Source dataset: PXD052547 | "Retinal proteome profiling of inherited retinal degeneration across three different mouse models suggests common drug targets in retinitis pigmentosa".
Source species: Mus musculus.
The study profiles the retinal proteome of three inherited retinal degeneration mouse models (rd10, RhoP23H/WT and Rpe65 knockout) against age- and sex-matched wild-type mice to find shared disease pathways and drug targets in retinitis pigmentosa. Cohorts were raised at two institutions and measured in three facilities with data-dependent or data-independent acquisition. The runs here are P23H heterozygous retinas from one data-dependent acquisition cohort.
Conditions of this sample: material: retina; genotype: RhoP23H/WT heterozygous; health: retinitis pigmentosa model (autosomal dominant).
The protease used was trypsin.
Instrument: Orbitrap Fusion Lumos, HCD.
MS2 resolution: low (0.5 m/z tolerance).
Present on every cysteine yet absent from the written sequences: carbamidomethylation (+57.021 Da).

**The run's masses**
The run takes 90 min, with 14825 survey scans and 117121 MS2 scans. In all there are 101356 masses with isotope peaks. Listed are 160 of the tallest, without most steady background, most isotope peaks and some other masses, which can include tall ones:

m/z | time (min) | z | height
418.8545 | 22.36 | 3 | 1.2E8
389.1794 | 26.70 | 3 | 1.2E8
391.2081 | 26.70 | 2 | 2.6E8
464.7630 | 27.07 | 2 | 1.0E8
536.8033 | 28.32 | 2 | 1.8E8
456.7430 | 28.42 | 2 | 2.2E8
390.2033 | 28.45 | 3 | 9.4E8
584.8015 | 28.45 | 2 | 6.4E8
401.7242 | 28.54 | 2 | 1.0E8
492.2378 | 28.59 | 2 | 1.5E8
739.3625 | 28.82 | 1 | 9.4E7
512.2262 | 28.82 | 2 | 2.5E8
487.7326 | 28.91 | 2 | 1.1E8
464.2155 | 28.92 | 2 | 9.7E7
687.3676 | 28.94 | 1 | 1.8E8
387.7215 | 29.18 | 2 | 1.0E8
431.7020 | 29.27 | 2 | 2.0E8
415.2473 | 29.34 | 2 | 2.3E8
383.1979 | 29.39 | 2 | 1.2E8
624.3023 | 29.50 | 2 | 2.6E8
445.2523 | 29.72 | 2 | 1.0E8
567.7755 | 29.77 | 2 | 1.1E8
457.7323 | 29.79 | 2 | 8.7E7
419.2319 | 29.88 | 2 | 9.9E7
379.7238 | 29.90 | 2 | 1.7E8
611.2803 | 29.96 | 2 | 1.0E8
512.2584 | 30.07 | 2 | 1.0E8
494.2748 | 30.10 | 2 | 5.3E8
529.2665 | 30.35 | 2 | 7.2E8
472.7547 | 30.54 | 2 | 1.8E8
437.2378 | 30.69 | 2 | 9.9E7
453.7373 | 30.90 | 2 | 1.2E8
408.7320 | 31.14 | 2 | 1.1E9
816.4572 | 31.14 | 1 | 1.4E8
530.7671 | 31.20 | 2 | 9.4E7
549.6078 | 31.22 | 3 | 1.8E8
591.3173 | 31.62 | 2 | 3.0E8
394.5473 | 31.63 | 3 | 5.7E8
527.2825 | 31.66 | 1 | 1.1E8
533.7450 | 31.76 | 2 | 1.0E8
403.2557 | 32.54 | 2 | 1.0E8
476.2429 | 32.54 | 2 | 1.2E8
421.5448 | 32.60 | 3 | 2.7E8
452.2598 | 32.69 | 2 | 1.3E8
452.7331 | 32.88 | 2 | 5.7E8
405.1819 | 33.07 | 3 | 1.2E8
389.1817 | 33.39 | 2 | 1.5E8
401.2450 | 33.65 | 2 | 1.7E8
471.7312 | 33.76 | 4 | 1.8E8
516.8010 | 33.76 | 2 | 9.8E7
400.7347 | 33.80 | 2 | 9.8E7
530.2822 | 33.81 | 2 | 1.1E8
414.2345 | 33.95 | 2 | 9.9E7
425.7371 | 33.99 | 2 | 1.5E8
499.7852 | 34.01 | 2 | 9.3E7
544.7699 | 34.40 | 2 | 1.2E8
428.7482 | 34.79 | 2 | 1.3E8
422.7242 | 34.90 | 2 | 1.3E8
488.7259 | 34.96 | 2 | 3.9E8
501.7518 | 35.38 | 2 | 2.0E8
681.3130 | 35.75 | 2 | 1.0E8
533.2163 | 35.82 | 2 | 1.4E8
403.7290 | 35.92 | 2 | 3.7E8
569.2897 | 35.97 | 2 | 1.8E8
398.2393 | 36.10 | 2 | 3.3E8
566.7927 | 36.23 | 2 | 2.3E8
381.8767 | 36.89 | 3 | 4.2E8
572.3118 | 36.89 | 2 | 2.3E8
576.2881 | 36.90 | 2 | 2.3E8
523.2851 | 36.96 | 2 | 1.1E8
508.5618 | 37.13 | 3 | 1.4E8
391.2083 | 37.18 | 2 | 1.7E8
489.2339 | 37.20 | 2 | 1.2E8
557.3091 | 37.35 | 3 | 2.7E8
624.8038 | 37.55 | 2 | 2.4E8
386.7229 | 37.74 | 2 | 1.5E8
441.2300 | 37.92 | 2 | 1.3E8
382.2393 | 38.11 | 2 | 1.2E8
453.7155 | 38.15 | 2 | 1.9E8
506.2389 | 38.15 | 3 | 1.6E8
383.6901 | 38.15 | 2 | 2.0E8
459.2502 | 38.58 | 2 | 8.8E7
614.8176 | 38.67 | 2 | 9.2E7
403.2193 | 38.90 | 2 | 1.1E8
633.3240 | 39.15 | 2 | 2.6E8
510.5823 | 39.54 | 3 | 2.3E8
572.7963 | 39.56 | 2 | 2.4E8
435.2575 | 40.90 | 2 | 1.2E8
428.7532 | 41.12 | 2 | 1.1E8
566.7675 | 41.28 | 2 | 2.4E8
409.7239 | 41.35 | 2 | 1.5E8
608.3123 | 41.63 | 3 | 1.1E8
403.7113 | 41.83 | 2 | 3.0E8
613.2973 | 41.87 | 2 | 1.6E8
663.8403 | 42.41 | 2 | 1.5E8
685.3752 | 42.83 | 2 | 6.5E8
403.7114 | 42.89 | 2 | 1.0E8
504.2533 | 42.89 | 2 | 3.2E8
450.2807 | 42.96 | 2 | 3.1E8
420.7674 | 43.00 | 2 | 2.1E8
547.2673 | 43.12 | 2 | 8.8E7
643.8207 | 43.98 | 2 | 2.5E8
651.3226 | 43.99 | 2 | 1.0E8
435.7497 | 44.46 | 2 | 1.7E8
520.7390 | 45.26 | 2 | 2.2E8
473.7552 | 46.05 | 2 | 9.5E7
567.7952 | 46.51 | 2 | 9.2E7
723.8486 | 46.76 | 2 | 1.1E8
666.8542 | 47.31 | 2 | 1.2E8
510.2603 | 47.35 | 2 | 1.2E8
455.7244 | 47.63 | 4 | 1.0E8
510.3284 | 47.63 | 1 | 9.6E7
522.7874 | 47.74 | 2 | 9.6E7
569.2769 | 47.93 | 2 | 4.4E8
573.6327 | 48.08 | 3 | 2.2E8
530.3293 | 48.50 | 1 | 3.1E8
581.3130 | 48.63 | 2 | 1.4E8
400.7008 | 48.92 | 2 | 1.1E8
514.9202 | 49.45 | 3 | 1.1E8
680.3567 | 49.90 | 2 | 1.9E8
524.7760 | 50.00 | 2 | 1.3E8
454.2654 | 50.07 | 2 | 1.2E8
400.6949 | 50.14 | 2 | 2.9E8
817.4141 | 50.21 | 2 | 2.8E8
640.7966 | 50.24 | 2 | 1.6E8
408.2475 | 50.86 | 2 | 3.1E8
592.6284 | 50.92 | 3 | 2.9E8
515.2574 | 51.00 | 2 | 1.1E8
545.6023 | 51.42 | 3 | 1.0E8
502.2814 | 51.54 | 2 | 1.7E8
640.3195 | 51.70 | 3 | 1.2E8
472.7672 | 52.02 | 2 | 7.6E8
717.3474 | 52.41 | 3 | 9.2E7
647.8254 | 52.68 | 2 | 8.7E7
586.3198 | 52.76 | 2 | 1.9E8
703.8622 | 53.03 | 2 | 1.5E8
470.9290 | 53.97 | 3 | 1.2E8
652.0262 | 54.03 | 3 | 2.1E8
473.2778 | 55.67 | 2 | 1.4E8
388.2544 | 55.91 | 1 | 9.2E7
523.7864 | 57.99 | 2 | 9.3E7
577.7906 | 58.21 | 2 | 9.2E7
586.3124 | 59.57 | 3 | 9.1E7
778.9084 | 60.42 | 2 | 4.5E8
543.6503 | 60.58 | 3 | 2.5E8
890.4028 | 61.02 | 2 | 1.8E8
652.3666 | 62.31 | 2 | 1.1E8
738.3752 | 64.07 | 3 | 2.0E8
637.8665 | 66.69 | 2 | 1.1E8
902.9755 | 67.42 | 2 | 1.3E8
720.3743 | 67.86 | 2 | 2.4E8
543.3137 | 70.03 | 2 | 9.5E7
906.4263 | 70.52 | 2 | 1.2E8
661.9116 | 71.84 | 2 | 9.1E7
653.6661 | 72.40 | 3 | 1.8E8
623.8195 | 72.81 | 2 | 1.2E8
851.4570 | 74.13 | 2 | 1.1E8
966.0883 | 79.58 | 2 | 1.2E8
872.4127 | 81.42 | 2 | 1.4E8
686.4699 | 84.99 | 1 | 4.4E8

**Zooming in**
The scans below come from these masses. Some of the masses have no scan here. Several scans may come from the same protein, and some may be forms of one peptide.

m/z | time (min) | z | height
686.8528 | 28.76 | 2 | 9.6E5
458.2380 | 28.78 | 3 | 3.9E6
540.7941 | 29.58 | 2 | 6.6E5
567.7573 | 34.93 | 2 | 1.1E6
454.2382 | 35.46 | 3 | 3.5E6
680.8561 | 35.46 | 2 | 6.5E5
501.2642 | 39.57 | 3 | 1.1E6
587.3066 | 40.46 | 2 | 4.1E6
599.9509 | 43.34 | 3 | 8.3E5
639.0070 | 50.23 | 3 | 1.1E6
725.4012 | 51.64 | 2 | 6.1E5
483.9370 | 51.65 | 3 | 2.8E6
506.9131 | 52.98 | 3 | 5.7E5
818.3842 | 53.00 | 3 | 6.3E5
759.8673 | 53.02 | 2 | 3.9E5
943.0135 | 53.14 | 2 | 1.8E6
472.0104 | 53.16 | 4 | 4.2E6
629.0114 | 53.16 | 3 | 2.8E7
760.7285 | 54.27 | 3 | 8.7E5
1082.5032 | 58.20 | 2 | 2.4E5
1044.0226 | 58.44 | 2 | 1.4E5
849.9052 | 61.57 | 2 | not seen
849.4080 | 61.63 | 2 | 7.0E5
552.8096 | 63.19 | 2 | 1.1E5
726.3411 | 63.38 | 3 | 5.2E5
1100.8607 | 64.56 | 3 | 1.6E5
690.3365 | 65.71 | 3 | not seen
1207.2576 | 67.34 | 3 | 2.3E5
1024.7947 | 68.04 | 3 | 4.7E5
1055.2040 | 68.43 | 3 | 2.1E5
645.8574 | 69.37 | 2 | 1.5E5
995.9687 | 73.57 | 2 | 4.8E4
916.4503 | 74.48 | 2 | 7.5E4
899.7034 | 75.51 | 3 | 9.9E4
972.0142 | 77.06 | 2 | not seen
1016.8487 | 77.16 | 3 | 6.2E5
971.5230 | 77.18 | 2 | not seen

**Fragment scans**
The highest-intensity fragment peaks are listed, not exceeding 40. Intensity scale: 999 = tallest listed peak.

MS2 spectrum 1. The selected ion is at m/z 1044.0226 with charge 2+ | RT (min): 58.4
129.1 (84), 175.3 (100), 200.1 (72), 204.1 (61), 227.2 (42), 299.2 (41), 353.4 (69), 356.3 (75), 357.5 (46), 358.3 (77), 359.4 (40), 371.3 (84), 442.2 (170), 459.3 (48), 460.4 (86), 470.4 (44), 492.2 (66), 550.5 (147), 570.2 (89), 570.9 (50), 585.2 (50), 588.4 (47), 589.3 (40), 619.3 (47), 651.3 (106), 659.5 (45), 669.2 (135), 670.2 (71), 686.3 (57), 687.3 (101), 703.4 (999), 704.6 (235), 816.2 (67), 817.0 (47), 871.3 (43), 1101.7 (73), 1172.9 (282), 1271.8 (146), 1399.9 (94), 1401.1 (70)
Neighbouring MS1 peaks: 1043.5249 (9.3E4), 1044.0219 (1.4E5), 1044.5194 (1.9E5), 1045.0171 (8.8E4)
Marked peaks:
175.3,y(1) +R
492.2,y(4) +STE
703.4,y(6) +PN
1101.7,y(10)
1172.9,y(11) +A
1271.8,y(12) +V
1399.9,y(13) +Q
460.4,b(5)
687.3,b(7) +QV
686.3,y(6)-NH3
371.3,b(4)-H2O
442.2,b(5)-H2O
570.2,b(6)-H2O
669.2,b(7)-H2O
659.5,a(7)
670.2,b(7)-H2O isotope
704.6,y(6) isotope
Candidate peptides:
1. ETTGAQVQVAGDLLPNSTER via the M+1 peak (85%)
Source protein: Poly(rC)-binding protein 4 (Pcbp4, P57724)

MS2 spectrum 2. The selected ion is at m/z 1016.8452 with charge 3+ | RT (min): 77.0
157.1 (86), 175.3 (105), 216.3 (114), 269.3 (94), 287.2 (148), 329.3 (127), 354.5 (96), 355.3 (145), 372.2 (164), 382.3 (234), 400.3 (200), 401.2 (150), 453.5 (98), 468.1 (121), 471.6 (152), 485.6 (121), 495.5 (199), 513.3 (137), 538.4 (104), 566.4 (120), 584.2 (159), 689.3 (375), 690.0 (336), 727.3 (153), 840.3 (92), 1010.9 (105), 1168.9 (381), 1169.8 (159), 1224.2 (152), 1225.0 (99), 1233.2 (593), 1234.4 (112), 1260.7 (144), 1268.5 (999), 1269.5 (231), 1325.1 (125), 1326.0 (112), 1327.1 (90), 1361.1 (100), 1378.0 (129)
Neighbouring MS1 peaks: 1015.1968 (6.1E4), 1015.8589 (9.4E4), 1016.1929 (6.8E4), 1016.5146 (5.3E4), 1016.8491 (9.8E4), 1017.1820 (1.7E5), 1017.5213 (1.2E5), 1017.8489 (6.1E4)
Marked peaks:
175.3,y(1) +R
727.3,y(6)
689.3,y(12) 2+
1168.9,y(20) 2+
1233.2,y(21) 2+ +Q
1268.5,y(22) 2+ +A
1325.1,y(23) 2+ +L
1361.1,y(24) 2+ +A
329.3,b(4)
400.3,b(5) +A
513.3,b(6) +L
584.2,b(7) +A
157.1,y(1)-H2O
1224.2,y(21)-H2O 2+
382.3,b(5)-H2O
566.4,b(7)-H2O
372.2,a(5)
840.3,y(7) or y(22)-H2O 3+
1010.9,parent-H2O 3+
Candidate peptides:
1. LGGTALAQCFSQ[Deamidated]LGEHPPDLDLPENLVR (45%)
2. LGGTALAQ[Deamidated]CFSQLGEHPPDLDLPENLVR (30%)
3. LGGTALAQCFSQLGEHPPDLDLPENLVR via the M+1 peak (5%)
Source protein: Phosphoribosylformylglycinamidine synthase (Pfas, Q5SUR0)

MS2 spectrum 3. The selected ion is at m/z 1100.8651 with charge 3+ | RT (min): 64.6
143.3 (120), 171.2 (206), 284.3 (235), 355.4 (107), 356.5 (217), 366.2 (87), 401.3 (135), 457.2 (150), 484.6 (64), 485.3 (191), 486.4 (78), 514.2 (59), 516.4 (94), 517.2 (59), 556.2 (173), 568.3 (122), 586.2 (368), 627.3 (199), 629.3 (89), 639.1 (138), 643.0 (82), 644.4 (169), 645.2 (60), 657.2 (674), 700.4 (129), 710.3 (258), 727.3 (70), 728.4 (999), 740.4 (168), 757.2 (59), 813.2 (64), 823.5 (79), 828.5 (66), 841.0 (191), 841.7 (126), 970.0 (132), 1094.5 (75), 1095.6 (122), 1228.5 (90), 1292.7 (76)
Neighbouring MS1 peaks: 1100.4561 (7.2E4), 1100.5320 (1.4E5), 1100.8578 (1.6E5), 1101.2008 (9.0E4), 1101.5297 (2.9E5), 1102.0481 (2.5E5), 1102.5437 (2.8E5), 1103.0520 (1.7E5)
Marked peaks:
401.3,y(3) +IIR
516.4,y(4) +D
644.4,y(5) +Q
828.5,y(7) +AI
171.2,b(2) +AV
284.3,b(3) +L
355.4,b(4) +A
627.3,y(5)-NH3
740.4,y(6)-NH3
813.2,b(15)-H2O 2+
143.3,a(2)
645.2,y(5) isotope
Candidate peptides:
1. AVLASM[Oxidation]DNENMHTPDIGGQGTTSQAIQDIIR via the M+1 peak (80%)
Source protein: Isocitrate dehydrogenase [NAD] subunit gamma 1, mitochondrial (Idh3g, P70404), if the peptide is right

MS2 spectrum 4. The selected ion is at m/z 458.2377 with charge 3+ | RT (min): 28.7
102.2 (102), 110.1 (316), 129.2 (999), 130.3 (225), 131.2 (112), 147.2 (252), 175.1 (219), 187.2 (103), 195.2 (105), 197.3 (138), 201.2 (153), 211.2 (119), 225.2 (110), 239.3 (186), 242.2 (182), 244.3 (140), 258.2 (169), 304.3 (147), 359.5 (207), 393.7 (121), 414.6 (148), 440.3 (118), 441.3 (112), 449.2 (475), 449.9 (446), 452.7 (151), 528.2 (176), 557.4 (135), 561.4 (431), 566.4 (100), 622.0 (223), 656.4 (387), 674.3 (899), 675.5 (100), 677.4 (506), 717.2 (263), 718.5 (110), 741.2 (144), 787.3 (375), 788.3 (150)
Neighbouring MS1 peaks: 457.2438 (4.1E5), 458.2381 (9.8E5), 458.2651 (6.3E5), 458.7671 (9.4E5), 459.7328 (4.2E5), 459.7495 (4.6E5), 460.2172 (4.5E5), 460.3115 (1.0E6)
Marked peaks:
147.2,y(1) +K
359.5,y(3) +VL
787.3,y(7)
566.4,y(11) 2+
242.2,b(2) +QL
129.2,y(1)-H2O
225.2,b(2)-NH3
557.4,b(11) 2+ or y(11)-H2O 2+
788.3,y(7) isotope
Candidate peptides:
1. QLGDTASEPDVLK (85%)
Source protein: MAX gene-associated protein (Mga, A2AWL7)

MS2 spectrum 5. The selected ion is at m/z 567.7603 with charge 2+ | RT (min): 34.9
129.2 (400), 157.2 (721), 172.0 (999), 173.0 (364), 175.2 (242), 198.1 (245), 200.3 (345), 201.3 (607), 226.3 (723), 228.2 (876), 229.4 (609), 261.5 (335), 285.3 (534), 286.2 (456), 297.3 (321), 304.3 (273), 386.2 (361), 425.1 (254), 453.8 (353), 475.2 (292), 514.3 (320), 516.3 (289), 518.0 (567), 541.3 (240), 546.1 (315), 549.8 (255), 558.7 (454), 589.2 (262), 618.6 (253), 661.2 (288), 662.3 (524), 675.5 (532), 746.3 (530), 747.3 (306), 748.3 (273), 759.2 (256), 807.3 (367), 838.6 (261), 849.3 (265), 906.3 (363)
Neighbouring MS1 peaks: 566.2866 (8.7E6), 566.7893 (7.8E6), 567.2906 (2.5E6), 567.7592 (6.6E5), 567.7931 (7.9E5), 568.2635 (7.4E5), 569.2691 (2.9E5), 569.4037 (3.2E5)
Marked peaks:
175.2,y(1) +R
304.3,y(2) +E
546.1,y(4) +IE
675.5,y(5) +E
746.3,y(6) +A
906.3,y(7) +C
453.8,y(7) 2+
589.2,b(5)
157.2,y(1)-H2O
558.7,parent-H2O 2+
747.3,y(6) isotope
Candidate peptides:
1. VECAEIEER (98%)
Source protein: GA-binding protein subunit beta-1 (Gabpb1, Q00420)

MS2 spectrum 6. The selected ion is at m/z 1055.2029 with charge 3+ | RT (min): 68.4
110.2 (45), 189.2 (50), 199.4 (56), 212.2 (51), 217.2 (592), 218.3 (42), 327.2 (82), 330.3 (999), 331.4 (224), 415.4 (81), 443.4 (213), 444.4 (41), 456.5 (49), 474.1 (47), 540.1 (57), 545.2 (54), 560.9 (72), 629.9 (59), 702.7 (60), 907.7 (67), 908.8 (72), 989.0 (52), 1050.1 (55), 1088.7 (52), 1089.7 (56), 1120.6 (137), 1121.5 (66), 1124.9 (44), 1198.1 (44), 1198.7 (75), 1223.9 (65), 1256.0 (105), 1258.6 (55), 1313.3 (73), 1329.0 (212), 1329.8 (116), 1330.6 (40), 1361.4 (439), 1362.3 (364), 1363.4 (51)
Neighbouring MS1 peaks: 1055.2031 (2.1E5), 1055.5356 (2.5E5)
Marked peaks:
456.5,y(4)
1120.6,y(11)
560.9,y(11) 2+
989.0,y(19) 2+
1088.7,y(21) 2+ +SL
1198.1,y(23) 2+ +M[Oxidation]A
907.7,y(26) 3+ +PND
217.2,b(2) +SE
330.3,b(3) +L
443.4,b(4) +L
189.2,a(2)
415.4,a(4)
110.2,imm(H)
444.4,b(4) isotope
1121.5,y(11) isotope
Candidate peptides:
1. SELLPNDM[Oxidation]ASLGTTALQFHPAGPLQTPSPR via the M+1 peak (45%)
2. SELLPNDM[Oxidation]ASLGTTALQ[Deamidated]FHPAGPLQTPSPR (20%)
3. SELLPNDM[Oxidation]ASLGTTALQFHPAGPLQ[Deamidated]TPSPR (10%)
4. SELLPN[Deamidated]DM[Oxidation]ASLGTTALQFHPAGPLQTPSPR (5%)
Source protein: Isoform 2 of C-terminal-binding protein 2 (Ctbp2, P56546-2)

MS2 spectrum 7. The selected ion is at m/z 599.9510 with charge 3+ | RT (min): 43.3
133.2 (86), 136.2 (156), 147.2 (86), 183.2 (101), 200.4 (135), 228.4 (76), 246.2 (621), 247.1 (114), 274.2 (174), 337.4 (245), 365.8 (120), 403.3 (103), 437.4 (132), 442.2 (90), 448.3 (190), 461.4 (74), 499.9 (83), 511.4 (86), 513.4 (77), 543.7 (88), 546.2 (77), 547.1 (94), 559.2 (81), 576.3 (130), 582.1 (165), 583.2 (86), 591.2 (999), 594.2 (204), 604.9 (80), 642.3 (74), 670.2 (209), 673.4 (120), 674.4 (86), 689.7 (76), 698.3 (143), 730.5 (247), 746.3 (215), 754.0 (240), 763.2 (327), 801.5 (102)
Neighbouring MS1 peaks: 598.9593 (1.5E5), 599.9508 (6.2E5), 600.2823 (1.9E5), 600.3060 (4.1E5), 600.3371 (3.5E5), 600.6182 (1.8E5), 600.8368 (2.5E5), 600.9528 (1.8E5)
Marked peaks:
246.2,y(2) +AR
448.3,y(4) +AM
576.3,y(5) +Q
673.4,y(6) +P
337.4,y(6) 2+
730.5,y(7) +G
365.8,y(7) 2+
801.5,y(8) +A
642.3,y(13) 2+
698.3,y(14) 2+ +L
763.2,y(15) 2+ +E
274.2,b(2) +CL
403.3,b(3) +E
133.2,a(1)
594.2,parent-H2O 3+
Candidate peptides:
1. CLELGHTGEAGPQAMAR (99%)
Source protein: Phosphoribosylformylglycinamidine synthase (Pfas, Q5SUR0)

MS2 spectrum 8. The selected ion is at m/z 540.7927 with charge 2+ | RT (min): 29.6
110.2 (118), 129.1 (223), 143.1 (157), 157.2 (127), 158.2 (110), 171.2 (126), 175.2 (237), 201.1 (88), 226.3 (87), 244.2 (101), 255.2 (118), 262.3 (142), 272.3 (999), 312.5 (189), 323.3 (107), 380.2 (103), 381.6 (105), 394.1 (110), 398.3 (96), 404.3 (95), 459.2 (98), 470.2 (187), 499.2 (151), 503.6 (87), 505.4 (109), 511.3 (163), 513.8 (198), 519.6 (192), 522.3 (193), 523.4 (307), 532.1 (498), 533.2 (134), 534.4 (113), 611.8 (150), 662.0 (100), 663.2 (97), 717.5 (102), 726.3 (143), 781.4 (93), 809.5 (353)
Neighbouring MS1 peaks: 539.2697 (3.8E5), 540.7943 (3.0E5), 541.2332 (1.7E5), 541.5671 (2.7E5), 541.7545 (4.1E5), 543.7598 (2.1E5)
Marked peaks:
175.2,y(1) +R
272.3,y(2) +P
470.2,b(4)
809.5,b(7) +PLE
157.2,y(1)-H2O
255.2,y(2)-NH3
323.3,b(3)-H2O
129.1,a(1)
226.3,a(2)
532.1,parent-H2O 2+
Candidate peptides:
1. RPSEPLEPR (99%)
Source protein: Isoform 2 of Protein RUFY3 (Rufy3, Q9D394-2) (or a close relative)

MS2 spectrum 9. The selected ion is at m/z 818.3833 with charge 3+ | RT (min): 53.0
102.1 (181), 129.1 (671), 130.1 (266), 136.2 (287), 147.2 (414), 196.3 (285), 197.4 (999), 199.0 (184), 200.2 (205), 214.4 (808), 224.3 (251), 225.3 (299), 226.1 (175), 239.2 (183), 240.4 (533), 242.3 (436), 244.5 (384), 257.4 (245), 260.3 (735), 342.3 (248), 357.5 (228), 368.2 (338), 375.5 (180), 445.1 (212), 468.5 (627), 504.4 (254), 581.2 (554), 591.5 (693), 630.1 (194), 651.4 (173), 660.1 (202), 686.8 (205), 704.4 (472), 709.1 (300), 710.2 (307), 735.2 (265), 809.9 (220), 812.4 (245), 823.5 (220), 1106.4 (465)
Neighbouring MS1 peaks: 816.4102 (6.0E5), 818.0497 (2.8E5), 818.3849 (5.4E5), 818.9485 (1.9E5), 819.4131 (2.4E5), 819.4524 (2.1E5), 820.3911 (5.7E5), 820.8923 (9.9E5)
Marked peaks:
147.2,y(1) +K
260.3,y(2) +I
375.5,y(3) +D
504.4,y(4) +E
591.5,y(5) +S
704.4,y(6) +I
735.2,y(12) 2+
1106.4,y(18) 2+
129.1,y(1)-H2O
224.3,b(2)-H2O
225.3,b(2)-NH3
214.4,a(2)
242.3,b(2) or y(2)-H2O
812.4,parent-H2O 3+
136.2,imm(Y)
Candidate peptides:
1. QLENLEQQKYDDEDISEDIK via the M+1 peak (80%)
Source protein: V-type proton ATPase subunit H (Atp6v1h, Q8BVE3), if the peptide is right

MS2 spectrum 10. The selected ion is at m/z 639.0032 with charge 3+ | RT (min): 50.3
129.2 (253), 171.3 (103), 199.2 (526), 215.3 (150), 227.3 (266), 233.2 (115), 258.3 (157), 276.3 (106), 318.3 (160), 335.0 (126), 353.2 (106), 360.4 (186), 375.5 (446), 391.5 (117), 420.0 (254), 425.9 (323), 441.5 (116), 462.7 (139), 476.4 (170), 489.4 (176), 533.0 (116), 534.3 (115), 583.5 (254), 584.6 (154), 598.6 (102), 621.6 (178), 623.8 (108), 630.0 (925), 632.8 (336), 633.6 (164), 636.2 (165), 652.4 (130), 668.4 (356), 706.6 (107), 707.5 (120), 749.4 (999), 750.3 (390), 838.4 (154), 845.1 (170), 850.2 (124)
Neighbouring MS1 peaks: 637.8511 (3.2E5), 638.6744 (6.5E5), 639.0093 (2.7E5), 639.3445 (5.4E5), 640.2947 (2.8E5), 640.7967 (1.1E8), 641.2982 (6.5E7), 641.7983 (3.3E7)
Marked peaks:
360.4,y(3) +GQR
489.4,y(4) +E
652.4,y(5) +Y
749.4,y(6) +P
375.5,y(6) 2+
425.9,y(7) 2+ +T
623.8,y(11) 2+
129.2,b(2) +AG
668.4,b(7)
335.0,b(7) 2+
391.5,b(8) 2+ +I
838.4,b(9) +G
420.0,b(9) 2+
476.4,b(10) 2+ +I
533.0,b(11) 2+ +I
583.5,b(12) 2+ +T
632.8,parent-H2O 3+
750.3,y(6) isotope
Candidate peptides:
1. AGAKPDQIGIITPYEGQR via the M+1 peak (85%)
Source protein: Regulator of nonsense transcripts 1 (Upf1, Q9EPU0)

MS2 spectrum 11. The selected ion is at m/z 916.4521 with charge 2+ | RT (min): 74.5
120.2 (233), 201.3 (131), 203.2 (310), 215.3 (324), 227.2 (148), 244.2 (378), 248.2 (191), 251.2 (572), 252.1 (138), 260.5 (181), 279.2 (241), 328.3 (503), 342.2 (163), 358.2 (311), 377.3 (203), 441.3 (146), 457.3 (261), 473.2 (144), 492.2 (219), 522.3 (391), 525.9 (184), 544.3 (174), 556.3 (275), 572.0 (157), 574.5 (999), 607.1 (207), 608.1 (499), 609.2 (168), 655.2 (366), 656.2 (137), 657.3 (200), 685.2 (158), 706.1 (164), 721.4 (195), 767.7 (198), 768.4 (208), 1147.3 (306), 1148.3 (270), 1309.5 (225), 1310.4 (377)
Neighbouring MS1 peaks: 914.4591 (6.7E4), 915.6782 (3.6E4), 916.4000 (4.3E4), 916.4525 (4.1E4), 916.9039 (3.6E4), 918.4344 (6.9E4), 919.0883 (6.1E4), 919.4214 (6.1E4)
Marked peaks:
377.3,y(3) +AMR
492.2,y(4) +D
655.2,y(5) +Y
768.4,y(6) +L
525.9,y(9) 2+ +PQG
1147.3,y(10) +P
574.5,y(10) 2+
215.3,b(2) +DV
328.3,b(3) +L
441.3,b(4) +L
556.3,b(5) +D
685.2,b(6) +E
657.3,a(6)
656.2,y(5) isotope
1148.3,y(10) isotope
Candidate peptides:
1. DVLLDEPPQGLYDAMR (99%)
Source protein: Solute carrier family 18 member 3 (Slc18a3, Q3TYJ1)

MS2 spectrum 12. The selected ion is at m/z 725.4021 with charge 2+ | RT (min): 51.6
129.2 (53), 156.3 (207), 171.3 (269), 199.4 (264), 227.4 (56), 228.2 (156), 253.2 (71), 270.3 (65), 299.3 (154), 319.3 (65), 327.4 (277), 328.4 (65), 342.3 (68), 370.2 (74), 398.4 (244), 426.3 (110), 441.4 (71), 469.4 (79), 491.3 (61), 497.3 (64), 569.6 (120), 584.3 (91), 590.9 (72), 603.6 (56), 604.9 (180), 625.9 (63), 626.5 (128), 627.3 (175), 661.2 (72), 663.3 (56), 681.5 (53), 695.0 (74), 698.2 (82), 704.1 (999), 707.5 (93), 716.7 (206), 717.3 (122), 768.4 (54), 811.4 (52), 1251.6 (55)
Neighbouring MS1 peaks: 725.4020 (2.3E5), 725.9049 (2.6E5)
Marked peaks:
156.3,y(1) +H
319.3,y(2) +Y
627.3,y(4) +HK[Carbamyl]
698.2,y(5) +A
811.4,y(6) +L
590.9,y(11) 2+
1251.6,y(12) +A
626.5,y(12) 2+
199.4,b(2) +VV
270.3,b(3) +A
327.4,b(4) +G
426.3,b(5) +V
497.3,b(6) +A
681.5,y(5)-NH3
253.2,b(3)-NH3
171.3,a(2)
299.3,a(4)
398.4,a(5)
469.4,a(6)
716.7,parent-H2O 2+
717.3,parent-NH3 2+
Candidate peptides:
1. VVAGVAAALAHK[Carbamyl]YH (85%)
Source protein: Beta-globin (Hbb-bs, A8DUK4)

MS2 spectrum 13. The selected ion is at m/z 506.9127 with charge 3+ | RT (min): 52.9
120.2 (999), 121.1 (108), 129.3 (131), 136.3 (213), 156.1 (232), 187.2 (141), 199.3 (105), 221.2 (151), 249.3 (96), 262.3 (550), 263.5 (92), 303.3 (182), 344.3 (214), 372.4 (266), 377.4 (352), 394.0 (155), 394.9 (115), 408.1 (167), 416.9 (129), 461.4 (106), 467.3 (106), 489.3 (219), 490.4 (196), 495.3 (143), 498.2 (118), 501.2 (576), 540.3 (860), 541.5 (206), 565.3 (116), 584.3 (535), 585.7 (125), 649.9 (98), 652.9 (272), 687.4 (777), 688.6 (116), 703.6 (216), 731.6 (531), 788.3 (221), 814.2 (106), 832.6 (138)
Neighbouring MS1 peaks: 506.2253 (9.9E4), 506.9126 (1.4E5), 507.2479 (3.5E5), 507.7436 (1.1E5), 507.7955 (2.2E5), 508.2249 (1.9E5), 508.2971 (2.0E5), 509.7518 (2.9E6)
Marked peaks:
262.3,y(2) +SR
377.4,y(3) +D
540.3,y(4) +Y
687.4,y(5) +F
788.3,y(6) +T
372.4,b(4)
584.3,b(6) +PD
731.6,b(7) +F
832.6,b(8) +T
416.9,b(8) 2+
408.1,b(8)-H2O 2+
344.3,y(5) 2+ or a(4)
501.2,parent-H2O 3+
120.2,imm(F)
136.3,imm(Y)
541.5,y(4) isotope
Candidate peptides:
1. KGSVPDFTFYDSR (99%)
Source protein: Isoform 2 of C-terminal-binding protein 2 (Ctbp2, P56546-2) (or a close relative)

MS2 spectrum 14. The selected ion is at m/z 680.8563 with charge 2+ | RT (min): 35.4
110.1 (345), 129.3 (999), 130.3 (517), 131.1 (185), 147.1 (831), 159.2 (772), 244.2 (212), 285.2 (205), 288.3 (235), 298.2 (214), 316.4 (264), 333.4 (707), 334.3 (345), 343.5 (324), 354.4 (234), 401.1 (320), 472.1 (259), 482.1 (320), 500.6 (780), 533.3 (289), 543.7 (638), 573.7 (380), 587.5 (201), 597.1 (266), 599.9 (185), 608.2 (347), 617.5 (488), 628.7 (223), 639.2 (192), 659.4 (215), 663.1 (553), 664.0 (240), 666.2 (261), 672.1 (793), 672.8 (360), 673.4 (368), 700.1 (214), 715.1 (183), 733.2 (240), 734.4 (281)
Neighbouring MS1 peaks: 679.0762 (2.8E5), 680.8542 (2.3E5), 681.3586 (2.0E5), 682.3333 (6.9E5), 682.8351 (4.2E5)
Marked peaks:
147.1,y(1) +K
333.4,y(2) +W
533.3,y(4) +AE
733.2,y(6) +SL
573.7,y(9) 2+ +FHQ
129.3,y(1)-H2O
672.1,parent-H2O 2+
110.1,imm(H)
159.2,imm(W)
Candidate peptides:
1. KSFHQSLAEWK (99%)
Source protein: Sodium/potassium-transporting ATPase subunit beta-3 (Atp1b3, P97370)

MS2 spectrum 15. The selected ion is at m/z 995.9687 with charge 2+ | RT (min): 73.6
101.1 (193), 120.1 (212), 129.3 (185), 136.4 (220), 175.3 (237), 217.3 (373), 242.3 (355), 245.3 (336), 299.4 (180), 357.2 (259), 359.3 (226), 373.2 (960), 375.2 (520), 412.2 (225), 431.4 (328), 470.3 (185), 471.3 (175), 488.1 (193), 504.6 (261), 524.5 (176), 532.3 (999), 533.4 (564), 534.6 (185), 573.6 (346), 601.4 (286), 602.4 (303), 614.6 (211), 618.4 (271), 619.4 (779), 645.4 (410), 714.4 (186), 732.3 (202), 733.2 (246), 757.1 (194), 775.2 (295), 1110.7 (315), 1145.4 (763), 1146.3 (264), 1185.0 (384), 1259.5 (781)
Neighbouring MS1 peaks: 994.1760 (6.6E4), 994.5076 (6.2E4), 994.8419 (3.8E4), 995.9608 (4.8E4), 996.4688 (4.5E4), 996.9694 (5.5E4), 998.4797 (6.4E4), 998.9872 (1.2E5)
Marked peaks:
175.3,y(1) +R
431.4,y(3) +QQ
532.3,y(4) +T
645.4,y(5) +I
1145.4,y(9)
573.6,y(9) 2+
1259.5,y(10) +N
245.3,b(2) +ML
373.2,b(3) +Q
619.4,b(5) +MD
732.3,b(6) +I
601.4,b(5)-H2O
602.4,b(5)-NH3
714.4,b(6)-H2O
217.3,a(2)
1146.3,y(9) isotope
Candidate peptides:
1. MLQMDINPGCWITQQR (99%)
Source protein: Guanylyl cyclase-activating protein 2 (Guca1b, Q8VBV8)

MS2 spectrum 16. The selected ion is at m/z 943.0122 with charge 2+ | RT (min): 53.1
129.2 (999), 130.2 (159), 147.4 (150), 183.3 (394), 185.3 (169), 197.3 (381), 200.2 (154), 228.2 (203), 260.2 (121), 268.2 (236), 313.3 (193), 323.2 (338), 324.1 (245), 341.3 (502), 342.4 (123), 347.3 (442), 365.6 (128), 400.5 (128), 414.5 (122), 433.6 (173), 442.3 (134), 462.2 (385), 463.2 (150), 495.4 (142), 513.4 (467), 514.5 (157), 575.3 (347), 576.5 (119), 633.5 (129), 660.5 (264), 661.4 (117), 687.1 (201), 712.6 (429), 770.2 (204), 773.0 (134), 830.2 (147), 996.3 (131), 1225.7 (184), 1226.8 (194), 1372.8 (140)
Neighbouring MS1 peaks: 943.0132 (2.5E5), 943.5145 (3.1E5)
Marked peaks:
260.2,y(2) +LK
347.3,y(3) +S
462.2,y(4) +D
575.3,y(5) +L
1225.7,y(11)
1372.8,y(12) +F
687.1,y(12) 2+
773.0,y(14) 2+ +TA
228.2,b(2) +KV
341.3,b(3) +I
442.3,b(4) +T
513.4,b(5) +A
660.5,b(6) +F
770.2,b(14) 2+
129.2,y(1)-H2O
323.2,b(3)-H2O
495.4,b(5)-H2O
200.2,a(2)
313.3,a(3)
712.6,y(6) or b(13) 2+
463.2,y(4) isotope
514.5,b(5) isotope
576.5,y(5) isotope
661.4,b(6) isotope
Candidate peptides:
1. KVITAFNDGLNHLDSLK (99%)
Source protein: Beta-globin (Hbb-bs, A8DUK4)

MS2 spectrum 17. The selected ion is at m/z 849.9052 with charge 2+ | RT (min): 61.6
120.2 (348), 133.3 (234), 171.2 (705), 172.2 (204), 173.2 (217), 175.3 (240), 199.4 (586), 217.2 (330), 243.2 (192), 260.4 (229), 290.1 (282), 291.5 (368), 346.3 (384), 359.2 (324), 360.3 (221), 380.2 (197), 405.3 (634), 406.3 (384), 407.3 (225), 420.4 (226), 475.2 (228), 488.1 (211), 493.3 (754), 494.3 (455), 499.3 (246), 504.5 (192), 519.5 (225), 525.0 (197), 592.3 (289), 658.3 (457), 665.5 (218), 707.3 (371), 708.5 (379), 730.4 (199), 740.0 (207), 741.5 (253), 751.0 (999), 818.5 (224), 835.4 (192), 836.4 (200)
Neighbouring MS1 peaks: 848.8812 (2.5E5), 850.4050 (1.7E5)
Marked peaks:
493.3,y(5)
592.3,y(6) +V
707.3,y(7) +D
835.4,y(8) +Q
359.2,b(3) +VVC
488.1,b(4) +E
818.5,y(8)-NH3
171.2,a(2)
475.2,y(9) 2+ or y(5)-H2O
120.2,imm(F)
Candidate peptides:
1. VVCEDFLQDVSASTK via the M+1 peak (75%)
2. VVCEDFLQ[Deamidated]DVSASTK (15%)
Source protein: a variant or close relative of Poly [ADP-ribose] polymerase 1 (Parp1, P11103)

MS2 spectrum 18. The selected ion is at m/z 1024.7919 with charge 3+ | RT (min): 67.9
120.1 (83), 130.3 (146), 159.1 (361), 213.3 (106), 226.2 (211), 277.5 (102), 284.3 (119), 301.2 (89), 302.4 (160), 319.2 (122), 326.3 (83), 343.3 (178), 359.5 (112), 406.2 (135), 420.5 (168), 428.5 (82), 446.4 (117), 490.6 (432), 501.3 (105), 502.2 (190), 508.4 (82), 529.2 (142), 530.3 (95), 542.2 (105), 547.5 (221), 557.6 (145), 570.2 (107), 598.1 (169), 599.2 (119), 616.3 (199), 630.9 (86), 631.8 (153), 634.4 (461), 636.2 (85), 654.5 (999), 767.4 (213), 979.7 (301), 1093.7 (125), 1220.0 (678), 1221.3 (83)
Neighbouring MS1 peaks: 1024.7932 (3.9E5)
Marked peaks:
319.2,y(3) +TAK
420.5,y(4) +T
557.6,y(5) +H
654.5,y(6) +P
767.4,y(7) +L
979.7,y(9) +PD
490.6,y(9) 2+
1093.7,y(10) +N
547.5,y(10) 2+
1220.0,y(20) 2+
634.4,b(7)
130.3,y(1)-NH3
301.2,y(3)-H2O
302.4,y(3)-NH3
616.3,b(7)-H2O
120.1,imm(F)
159.1,imm(W)
Candidate peptides:
1. STSGPGM[Oxidation]PMN[Deamidated]WPQFEEWNPDLPHTTAK (45%)
2. STSGPGM[Oxidation]PMNWPQ[Deamidated]FEEWNPDLPHTTAK (15%)
3. STSGPGM[Oxidation]PMNWPQFEEWNPDLPHTTAK via the M+1 peak (15%)
4. STSGPGM[Oxidation]PMNWPQFEEWN[Deamidated]PDLPHTTAK (5%)
Source protein: Protein kinase C and casein kinase substrate in neurons protein 1 (Pacsin1, Q61644), if the peptide is right

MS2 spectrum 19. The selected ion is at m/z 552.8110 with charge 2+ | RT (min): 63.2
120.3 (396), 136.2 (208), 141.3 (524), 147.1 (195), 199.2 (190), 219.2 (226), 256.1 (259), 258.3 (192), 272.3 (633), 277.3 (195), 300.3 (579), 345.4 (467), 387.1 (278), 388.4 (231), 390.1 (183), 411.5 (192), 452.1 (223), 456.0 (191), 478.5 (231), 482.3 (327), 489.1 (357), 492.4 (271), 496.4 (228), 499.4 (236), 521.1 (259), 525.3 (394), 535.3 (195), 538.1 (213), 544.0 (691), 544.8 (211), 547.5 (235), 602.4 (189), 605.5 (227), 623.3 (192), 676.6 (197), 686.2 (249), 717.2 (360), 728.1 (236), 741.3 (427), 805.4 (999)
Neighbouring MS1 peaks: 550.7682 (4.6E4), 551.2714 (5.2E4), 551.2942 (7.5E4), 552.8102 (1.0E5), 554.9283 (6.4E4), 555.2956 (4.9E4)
Marked peaks:
147.1,y(1) +K
345.4,y(3) +PT
492.4,y(4) +M[Oxidation]
605.5,y(5) +L
805.4,y(7) +SL
496.4,y(8) 2+ +W
300.3,b(2) +LW
387.1,b(3) +S
482.3,b(4)-H2O
272.3,a(2)
544.0,parent-H2O 2+
Candidate peptides:
1. LWSLLM[Oxidation]PTK (99%)
Source protein: ELMO domain-containing protein 2 (Elmod2, Q8BGF6)

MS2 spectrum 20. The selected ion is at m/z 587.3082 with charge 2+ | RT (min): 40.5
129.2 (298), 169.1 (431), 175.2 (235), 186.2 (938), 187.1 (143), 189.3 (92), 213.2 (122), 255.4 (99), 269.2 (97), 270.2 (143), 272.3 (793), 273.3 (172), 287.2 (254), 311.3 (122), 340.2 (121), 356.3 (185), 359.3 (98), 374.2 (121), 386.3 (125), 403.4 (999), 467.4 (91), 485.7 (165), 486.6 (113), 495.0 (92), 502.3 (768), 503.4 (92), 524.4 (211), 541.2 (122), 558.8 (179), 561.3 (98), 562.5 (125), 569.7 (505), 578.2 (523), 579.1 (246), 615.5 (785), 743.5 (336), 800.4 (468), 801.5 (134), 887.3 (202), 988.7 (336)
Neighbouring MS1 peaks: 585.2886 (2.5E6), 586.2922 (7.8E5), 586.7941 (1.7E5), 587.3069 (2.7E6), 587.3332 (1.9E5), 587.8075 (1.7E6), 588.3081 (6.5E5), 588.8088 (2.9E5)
Marked peaks:
175.2,y(1) +R
272.3,y(2) +P
403.4,y(3) +M
502.3,y(4) +V
615.5,y(5) +I
743.5,y(6) +Q
800.4,y(7) +G
988.7,y(9) +TS
495.0,y(9) 2+
558.8,y(10) 2+ +Q
186.2,b(2) +GQ
287.2,b(3) +T
374.2,b(4) +S
386.3,y(3)-NH3
169.1,b(2)-NH3
269.2,b(3)-H2O
270.2,b(3)-NH3
356.3,b(4)-H2O
541.2,b(6)-H2O
578.2,parent-H2O 2+
503.4,y(4) isotope
801.5,y(7) isotope
Candidate peptides:
1. GQTSGQIVMPR (99%)
Source protein: Inosine triphosphate pyrophosphatase (Itpa, Q9D892)

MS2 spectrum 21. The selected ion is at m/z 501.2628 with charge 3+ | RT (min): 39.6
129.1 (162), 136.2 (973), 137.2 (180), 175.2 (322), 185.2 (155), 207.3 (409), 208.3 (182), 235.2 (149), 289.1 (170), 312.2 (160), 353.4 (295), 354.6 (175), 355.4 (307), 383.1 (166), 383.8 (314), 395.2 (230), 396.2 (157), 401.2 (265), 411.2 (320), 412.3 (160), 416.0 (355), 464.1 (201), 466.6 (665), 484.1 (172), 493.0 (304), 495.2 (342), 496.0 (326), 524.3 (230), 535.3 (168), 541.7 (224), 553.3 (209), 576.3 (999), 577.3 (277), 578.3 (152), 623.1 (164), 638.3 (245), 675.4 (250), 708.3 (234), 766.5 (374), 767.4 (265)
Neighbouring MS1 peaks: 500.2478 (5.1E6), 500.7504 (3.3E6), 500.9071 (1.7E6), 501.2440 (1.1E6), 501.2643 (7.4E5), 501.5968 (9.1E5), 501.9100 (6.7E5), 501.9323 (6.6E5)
Marked peaks:
175.2,y(1) +R
416.0,y(3) +QI
576.3,y(4) +C
675.4,y(5) +V
395.2,y(6) 2+ +N
353.4,b(3) +RPV
553.3,b(5) +IS
464.1,b(8) 2+ +CNV
129.1,a(1)
495.2,parent-H2O 3+
577.3,y(4) isotope
Candidate peptides:
1. RPVISCNVCQIR (99%)
Source protein: Zinc finger protein 385A (Znf385a, Q8VD12)

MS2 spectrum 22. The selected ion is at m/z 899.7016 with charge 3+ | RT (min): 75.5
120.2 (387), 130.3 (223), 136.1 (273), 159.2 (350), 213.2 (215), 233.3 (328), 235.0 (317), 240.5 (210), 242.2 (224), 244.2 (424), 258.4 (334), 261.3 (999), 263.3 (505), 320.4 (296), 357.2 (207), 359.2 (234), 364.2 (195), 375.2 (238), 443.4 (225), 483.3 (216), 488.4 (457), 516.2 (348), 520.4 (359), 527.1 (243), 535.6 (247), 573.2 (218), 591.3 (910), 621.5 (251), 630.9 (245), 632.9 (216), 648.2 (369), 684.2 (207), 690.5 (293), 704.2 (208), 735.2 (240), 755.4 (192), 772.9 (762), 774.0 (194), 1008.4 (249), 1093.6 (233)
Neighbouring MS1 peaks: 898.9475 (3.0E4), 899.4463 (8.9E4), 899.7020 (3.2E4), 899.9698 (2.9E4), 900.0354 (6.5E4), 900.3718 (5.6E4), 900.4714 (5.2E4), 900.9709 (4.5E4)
Marked peaks:
244.2,y(2) +PK
520.4,y(4) +EM[Oxidation]
591.3,y(5) +A
772.9,y(13) 2+
263.3,b(2) +DF
320.4,b(3) +G
621.5,b(5) +WD
130.3,y(1)-NH3
488.4,b(4)-H2O
235.0,a(2)
120.2,imm(F)
136.1,imm(Y)
159.2,imm(W)
Candidate peptides:
1. DFGWDPCFQPDGYEQTYAEM[Oxidation]PK (90%)
Source protein: Inosine triphosphate pyrophosphatase (Itpa, Q9D892)

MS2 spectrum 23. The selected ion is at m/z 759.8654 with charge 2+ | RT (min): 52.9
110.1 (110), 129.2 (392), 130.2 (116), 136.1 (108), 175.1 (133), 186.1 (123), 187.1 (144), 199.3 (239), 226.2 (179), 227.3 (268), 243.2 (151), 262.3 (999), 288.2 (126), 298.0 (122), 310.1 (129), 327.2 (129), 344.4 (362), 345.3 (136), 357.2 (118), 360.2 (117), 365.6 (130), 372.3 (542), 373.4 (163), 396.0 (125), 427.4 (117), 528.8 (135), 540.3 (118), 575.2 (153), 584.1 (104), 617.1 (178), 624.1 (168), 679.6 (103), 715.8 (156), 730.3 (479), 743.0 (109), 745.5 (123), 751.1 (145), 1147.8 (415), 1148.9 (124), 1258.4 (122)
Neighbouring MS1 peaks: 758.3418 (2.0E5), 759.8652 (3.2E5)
The same neutral mass as scan 13, at another charge and at about the same time. Recurring here: that scan's b(4), y(2) and y(4).
Marked peaks:
175.1,y(1) +R
262.3,y(2) +S
540.3,y(4) +YD
1147.8,y(9)
624.1,y(10) 2+ +V
186.1,b(2) +KG
372.3,b(4) +SV
360.2,y(3)-NH3
344.4,a(4)
751.1,parent-H2O 2+
136.1,imm(Y)
373.4,b(4) isotope
1148.9,y(9) isotope
Candidate peptides:
1. KGSVPDFTFYDSR (99%)
Source protein: Isoform 2 of C-terminal-binding protein 2 (Ctbp2, P56546-2) (or a close relative)

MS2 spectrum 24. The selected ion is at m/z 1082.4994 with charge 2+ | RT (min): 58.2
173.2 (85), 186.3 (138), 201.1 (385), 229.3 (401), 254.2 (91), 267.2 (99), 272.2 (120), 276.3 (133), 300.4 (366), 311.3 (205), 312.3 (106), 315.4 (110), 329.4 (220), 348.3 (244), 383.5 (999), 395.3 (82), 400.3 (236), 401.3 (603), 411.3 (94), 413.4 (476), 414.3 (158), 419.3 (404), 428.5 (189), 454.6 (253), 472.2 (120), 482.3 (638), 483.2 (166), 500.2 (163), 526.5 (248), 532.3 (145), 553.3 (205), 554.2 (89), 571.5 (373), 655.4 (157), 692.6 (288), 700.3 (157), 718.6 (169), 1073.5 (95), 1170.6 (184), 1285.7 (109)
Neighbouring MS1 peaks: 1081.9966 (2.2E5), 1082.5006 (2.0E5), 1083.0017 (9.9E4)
Marked peaks:
276.3,y(2) +EK
413.4,y(3) +H
526.5,y(4) +I
655.4,y(5) +E
1170.6,y(10)
1285.7,y(11) +D
229.3,b(2) +DL
300.4,b(3) +A
401.3,b(4) +T
500.2,b(5) +V
571.5,b(6) +A
718.6,b(7) +F
395.3,y(3)-H2O
383.5,b(4)-H2O
482.3,b(5)-H2O
553.3,b(6)-H2O
700.3,b(7)-H2O
201.1,a(2)
272.2,a(3)
414.3,y(3) isotope
483.2,b(5)-H2O isotope
554.2,b(6)-H2O isotope
Candidate peptides:
1. DLATVAFCDAQSTQEIHEK via the M+1 peak (80%)
Source protein: Isoform 2 of C-terminal-binding protein 2 (Ctbp2, P56546-2) (or a close relative), if the peptide is right

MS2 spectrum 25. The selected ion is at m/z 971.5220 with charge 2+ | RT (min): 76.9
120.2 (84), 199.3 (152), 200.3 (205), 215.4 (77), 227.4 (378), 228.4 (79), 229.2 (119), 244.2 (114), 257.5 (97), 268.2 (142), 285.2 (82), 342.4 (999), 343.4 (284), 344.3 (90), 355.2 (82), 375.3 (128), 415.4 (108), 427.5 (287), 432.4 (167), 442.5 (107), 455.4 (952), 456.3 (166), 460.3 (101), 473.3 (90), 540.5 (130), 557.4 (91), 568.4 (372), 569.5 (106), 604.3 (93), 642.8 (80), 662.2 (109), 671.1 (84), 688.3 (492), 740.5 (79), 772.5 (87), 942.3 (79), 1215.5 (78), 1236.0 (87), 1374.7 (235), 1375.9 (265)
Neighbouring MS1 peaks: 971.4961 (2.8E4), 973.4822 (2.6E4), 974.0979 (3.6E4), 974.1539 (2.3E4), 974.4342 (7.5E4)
Marked peaks:
244.2,y(2) +PK
604.3,y(5) +SCL
942.3,y(8) +PQI
1374.7,y(12)
688.3,y(12) 2+
227.4,b(2) +II
342.4,b(3) +D
455.4,b(4) +L
568.4,b(5) +I
199.3,a(2)
427.5,a(4)
540.5,a(5)
456.3,b(4) isotope
569.5,b(5) isotope
Candidate peptides:
1. IIDLIPDGYPQISCLPK (90%)
Source protein: Sodium/potassium-transporting ATPase subunit beta-3 (Atp1b3, P97370)

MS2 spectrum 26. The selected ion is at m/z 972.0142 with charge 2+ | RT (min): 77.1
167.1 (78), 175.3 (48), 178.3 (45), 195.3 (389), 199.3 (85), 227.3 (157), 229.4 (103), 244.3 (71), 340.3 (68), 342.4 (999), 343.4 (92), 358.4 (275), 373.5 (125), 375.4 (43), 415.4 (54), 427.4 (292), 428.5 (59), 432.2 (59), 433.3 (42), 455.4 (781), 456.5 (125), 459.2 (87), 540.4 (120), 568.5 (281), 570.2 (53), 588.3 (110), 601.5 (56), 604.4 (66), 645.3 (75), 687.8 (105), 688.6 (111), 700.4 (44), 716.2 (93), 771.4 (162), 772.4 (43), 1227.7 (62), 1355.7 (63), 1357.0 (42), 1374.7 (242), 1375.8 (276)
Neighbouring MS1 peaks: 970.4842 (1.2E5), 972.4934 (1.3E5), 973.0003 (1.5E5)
Marked peaks:
244.3,y(2) +PK
604.4,y(5) +SCL
1375.8,y(12)
688.6,y(12) 2+
227.3,b(2) +II
342.4,b(3) +D
455.4,b(4) +L
568.5,b(5) +I
340.3,y(3)-NH3
700.4,y(6)-NH3
199.3,a(2)
427.4,a(4)
540.4,a(5)
456.5,b(4) isotope
Candidate peptides:
1. IIDLIPDGYPQ[Deamidated]ISCLPK (35%)
2. IIDLIPDGYPQISCLPK via the M+1 peak (35%)
Source protein: Sodium/potassium-transporting ATPase subunit beta-3 (Atp1b3, P97370), if the peptide is right

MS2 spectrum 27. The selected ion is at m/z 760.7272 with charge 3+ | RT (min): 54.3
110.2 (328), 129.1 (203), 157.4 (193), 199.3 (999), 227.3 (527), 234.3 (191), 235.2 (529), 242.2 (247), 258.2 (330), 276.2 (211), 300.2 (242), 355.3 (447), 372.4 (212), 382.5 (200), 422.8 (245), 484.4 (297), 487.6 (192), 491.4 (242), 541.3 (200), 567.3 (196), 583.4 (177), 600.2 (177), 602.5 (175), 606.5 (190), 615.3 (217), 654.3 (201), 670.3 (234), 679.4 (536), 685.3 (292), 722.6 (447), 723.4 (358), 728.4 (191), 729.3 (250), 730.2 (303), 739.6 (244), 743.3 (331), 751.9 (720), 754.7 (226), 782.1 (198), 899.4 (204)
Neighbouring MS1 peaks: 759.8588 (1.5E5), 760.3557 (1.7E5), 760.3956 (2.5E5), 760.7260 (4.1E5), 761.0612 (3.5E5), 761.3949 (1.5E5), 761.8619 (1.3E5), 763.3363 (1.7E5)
Marked peaks:
234.3,y(2) +SK
491.4,y(5) +SVA
606.5,y(6) +D
743.3,y(7) +H
372.4,y(7) 2+
422.8,y(8) 2+ +T
487.6,y(9) 2+ +E
567.3,y(15) 3+
685.3,y(18) 3+ +QEP
227.3,b(2) +IL
355.3,b(3) +Q
484.4,b(4) +E
654.3,b(11) 2+
129.1,y(1)-H2O
199.3,a(2)
754.7,parent-H2O 3+
110.2,imm(H)
Candidate peptides:
1. ILQEPHFQSLLETHDSVASK via the M+1 peak (75%)
2. ILQEPHFQ[Deamidated]SLLETHDSVASK (15%)
Source protein: MAGUK p55 subfamily member 2 (Mpp2, Q9WV34)

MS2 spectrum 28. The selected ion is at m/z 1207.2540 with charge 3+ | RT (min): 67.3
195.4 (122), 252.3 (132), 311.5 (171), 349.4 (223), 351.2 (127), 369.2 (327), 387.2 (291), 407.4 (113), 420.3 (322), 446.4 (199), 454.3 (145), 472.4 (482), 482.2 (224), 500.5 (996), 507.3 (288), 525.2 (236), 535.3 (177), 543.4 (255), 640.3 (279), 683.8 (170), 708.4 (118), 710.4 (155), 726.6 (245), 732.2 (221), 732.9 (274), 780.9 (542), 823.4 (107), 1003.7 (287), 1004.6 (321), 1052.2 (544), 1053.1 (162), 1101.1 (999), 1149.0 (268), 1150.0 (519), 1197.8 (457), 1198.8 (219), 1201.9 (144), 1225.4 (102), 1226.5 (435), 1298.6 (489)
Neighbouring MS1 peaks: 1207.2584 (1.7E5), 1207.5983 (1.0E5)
Marked peaks: nothing assigned
Candidate peptides: unidentified

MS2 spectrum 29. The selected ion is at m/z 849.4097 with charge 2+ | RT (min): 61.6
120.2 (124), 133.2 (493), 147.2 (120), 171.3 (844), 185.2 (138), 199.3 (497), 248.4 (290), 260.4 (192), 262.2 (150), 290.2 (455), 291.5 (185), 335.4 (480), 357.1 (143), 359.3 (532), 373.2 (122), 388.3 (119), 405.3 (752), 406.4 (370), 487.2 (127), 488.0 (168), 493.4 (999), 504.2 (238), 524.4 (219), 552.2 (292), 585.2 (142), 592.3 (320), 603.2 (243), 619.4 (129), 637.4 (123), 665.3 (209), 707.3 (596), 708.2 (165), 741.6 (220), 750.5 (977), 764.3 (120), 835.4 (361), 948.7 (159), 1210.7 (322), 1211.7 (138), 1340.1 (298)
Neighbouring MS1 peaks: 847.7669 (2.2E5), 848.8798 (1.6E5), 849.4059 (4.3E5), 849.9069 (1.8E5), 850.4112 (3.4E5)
Marked peaks:
147.2,y(1) +K
248.4,y(2) +T
335.4,y(3) +S
493.4,y(5) +SA
592.3,y(6) +V
707.3,y(7) +D
835.4,y(8) +Q
948.7,y(9) +L
1210.7,y(11) +DF
199.3,b(2) +VV
359.3,b(3) +C
488.0,b(4) +E
603.2,b(5) +D
750.5,b(6) +F
388.3,y(4)-H2O
741.6,y(13)-H2O 2+
585.2,b(5)-H2O
171.3,a(2)
120.2,imm(F)
708.2,y(7) isotope
1211.7,y(11) isotope
Candidate peptides:
1. VVCEDFLQDVSASTK (99%)
Source protein: a variant or close relative of Poly [ADP-ribose] polymerase 1 (Parp1, P11103)

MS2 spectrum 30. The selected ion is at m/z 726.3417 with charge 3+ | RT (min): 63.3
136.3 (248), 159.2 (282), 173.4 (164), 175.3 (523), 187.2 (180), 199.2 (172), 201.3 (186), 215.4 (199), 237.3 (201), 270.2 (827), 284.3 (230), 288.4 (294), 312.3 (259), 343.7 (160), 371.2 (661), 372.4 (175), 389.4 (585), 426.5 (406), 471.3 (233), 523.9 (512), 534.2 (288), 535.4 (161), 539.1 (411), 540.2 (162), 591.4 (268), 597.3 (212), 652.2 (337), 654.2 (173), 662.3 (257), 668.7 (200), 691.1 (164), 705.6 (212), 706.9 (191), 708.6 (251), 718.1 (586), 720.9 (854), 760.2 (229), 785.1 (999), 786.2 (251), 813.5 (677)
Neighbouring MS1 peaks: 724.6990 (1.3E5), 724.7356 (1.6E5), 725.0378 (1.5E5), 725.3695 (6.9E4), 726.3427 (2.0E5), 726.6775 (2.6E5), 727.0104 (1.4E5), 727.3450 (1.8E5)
Marked peaks:
175.3,y(1) +R
312.3,y(2) +H
426.5,y(3) +N
785.1,y(13) 2+
523.9,y(13) 3+
813.5,y(14) 2+ +G
597.3,y(15) 3+ +Y
668.7,y(17) 3+ +LT
288.4,b(3) +SSL
389.4,b(4) +T
270.2,b(3)-H2O or y(4) 2+
591.4,b(6)-H2O or y(15)-H2O 3+
136.3,imm(Y)
159.2,imm(W)
Candidate peptides:
1. SSLTYGPGEGTWCELLNHR (99%)
Source protein: Isoform 2 of C-terminal-binding protein 2 (Ctbp2, P56546-2) (or a close relative)

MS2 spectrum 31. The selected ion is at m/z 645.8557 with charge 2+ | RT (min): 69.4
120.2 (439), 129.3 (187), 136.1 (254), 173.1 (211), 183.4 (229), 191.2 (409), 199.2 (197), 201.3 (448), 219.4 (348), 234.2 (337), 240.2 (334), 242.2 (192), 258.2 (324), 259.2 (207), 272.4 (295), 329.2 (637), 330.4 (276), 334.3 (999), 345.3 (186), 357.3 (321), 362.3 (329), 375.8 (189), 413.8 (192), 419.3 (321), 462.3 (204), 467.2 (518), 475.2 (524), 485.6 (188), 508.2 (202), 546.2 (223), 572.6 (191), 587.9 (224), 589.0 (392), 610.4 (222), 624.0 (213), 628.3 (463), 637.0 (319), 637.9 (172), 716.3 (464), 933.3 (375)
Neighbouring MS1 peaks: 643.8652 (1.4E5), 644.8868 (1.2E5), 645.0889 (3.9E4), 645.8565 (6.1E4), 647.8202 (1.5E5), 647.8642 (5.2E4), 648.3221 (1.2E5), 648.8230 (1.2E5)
Marked peaks:
234.2,y(2) +SK
362.3,y(3) +Q
475.2,y(4) +L
716.3,y(6) +QI
610.4,y(10) 2+
219.4,b(2) +AF
334.3,b(3) +D
129.3,y(1)-H2O
345.3,y(3)-NH3
413.8,y(7)-H2O 2+
201.3,b(2)-H2O
191.2,a(2)
419.3,a(4)
637.0,parent-H2O 2+
120.2,imm(F)
Candidate peptides:
1. AFDLQQILQSK (99%)
Source protein: Retinitis pigmentosa 1-like 1 protein (Rp1l1, Q8CGM2)

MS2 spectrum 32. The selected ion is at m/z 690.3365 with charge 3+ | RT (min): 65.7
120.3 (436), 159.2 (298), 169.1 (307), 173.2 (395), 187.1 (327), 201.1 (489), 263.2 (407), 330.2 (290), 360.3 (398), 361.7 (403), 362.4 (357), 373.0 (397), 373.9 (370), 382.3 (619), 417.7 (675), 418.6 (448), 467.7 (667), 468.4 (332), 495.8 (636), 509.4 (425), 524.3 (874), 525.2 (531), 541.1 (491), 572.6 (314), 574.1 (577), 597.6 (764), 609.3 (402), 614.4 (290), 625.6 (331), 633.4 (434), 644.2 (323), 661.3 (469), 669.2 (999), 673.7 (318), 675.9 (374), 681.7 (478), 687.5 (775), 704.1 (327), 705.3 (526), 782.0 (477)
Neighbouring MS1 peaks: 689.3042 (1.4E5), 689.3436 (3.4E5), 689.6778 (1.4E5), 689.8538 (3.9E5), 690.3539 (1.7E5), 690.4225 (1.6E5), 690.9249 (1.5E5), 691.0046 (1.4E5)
Marked peaks: nothing assigned
Candidate peptides: no confident match

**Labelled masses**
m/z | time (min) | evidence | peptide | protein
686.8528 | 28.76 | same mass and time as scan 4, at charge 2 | QLGDTASEPDVLK | Mga
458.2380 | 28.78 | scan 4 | QLGDTASEPDVLK | Mga
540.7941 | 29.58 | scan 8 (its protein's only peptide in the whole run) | RPSEPLEPR | Rufy3 (or a close relative) (rests on one peptide)
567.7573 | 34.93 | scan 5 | VECAEIEER | Gabpb1
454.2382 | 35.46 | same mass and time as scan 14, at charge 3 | KSFHQSLAEWK | Atp1b3
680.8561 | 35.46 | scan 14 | KSFHQSLAEWK | Atp1b3
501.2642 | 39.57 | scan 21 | RPVISCNVCQIR | Znf385a
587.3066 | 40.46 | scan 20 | GQTSGQIVMPR | Itpa
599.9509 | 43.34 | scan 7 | CLELGHTGEAGPQAMAR | Pfas
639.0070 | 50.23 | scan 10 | AGAKPDQIGIITPYEGQR via the M+1 peak | Upf1
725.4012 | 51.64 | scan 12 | VVAGVAAALAHK[Carbamyl]YH | Hbb-bs
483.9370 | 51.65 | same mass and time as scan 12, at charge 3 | VVAGVAAALAHK[Carbamyl]YH | Hbb-bs
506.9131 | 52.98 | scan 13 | KGSVPDFTFYDSR | Ctbp2 (or a close relative)
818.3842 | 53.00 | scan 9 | QLENLEQQKYDDEDISEDIK via the M+1 peak (uncertain) | Atp6v1h, if the peptide is right
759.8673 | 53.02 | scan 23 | KGSVPDFTFYDSR | Ctbp2 (or a close relative)
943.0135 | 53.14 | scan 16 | KVITAFNDGLNHLDSLK | Hbb-bs
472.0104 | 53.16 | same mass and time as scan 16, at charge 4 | KVITAFNDGLNHLDSLK | Hbb-bs
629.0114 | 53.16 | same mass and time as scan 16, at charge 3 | KVITAFNDGLNHLDSLK | Hbb-bs
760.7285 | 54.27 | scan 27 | ILQEPHFQSLLETHDSVASK via the M+1 peak (uncertain) | Mpp2
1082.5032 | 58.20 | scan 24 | DLATVAFCDAQSTQEIHEK via the M+1 peak (uncertain) | Ctbp2 (or a close relative), if the peptide is right
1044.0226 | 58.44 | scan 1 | ETTGAQVQVAGDLLPNSTER via the M+1 peak | Pcbp4
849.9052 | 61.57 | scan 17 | VVCEDFLQDVSASTK via the M+1 peak (uncertain) | a variant or close relative of Parp1
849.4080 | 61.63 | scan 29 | VVCEDFLQDVSASTK | a variant or close relative of Parp1
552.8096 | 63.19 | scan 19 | LWSLLM[Oxidation]PTK | Elmod2
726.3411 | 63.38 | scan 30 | SSLTYGPGEGTWCELLNHR | Ctbp2 (or a close relative)
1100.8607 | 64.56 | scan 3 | AVLASM[Oxidation]DNENMHTPDIGGQGTTSQAIQDIIR via the M+1 peak (uncertain) | Idh3g, if the peptide is right
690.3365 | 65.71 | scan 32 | unknown | -
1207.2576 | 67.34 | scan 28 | unknown | -
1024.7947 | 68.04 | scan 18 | STSGPGM[Oxidation]PMN[Deamidated]WPQFEEWNPDLPHTTAK (only a guess) | Pacsin1, if the peptide is right
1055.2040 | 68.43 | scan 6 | SELLPNDM[Oxidation]ASLGTTALQFHPAGPLQTPSPR via the M+1 peak (modification uncertain) | Ctbp2
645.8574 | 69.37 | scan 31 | AFDLQQILQSK | Rp1l1
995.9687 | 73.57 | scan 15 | MLQMDINPGCWITQQR | Guca1b
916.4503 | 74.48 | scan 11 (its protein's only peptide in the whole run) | DVLLDEPPQGLYDAMR | Slc18a3 (rests on one peptide)
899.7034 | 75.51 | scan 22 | DFGWDPCFQPDGYEQTYAEM[Oxidation]PK | Itpa
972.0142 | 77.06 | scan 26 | IIDLIPDGYPQ[Deamidated]ISCLPK (only a guess) | Atp1b3, if the peptide is right
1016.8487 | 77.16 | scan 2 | LGGTALAQCFSQ[Deamidated]LGEHPPDLDLPENLVR (modification uncertain) | Pfas
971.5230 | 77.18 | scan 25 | IIDLIPDGYPQISCLPK | Atp1b3

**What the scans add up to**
- Scans 2 and 7: 2 peptides of Phosphoribosylformylglycinamidine synthase (Pfas, Q5SUR0). These scans cover residues 862-889 and 974-990 of its 1337 residues.
- Scans 6, 13, 23 and 30: 3 peptides of Isoform 2 of C-terminal-binding protein 2 (Ctbp2, P56546-2). These scans cover residues 36-54, 75-87 and 370-399 of its 988 residues. 2 of the peptides could also come from a close relative. Scan 24 may belong here too.
- Scans 12 and 16: 2 peptides of Beta-globin (Hbb-bs, A8DUK4). These scans cover residues 67-83 and 134-147 of its 147 residues.
- Scans 14 and 25: 2 peptides of Sodium/potassium-transporting ATPase subunit beta-3 (Atp1b3, P97370). These scans cover residues 7-17 and 178-194 of its 278 residues. Scan 26 may belong here too.
- Scans 20 and 22: 2 peptides of Inosine triphosphate pyrophosphatase (Itpa, Q9D892). These scans cover residues 134-144 and 148-169 of its 198 residues.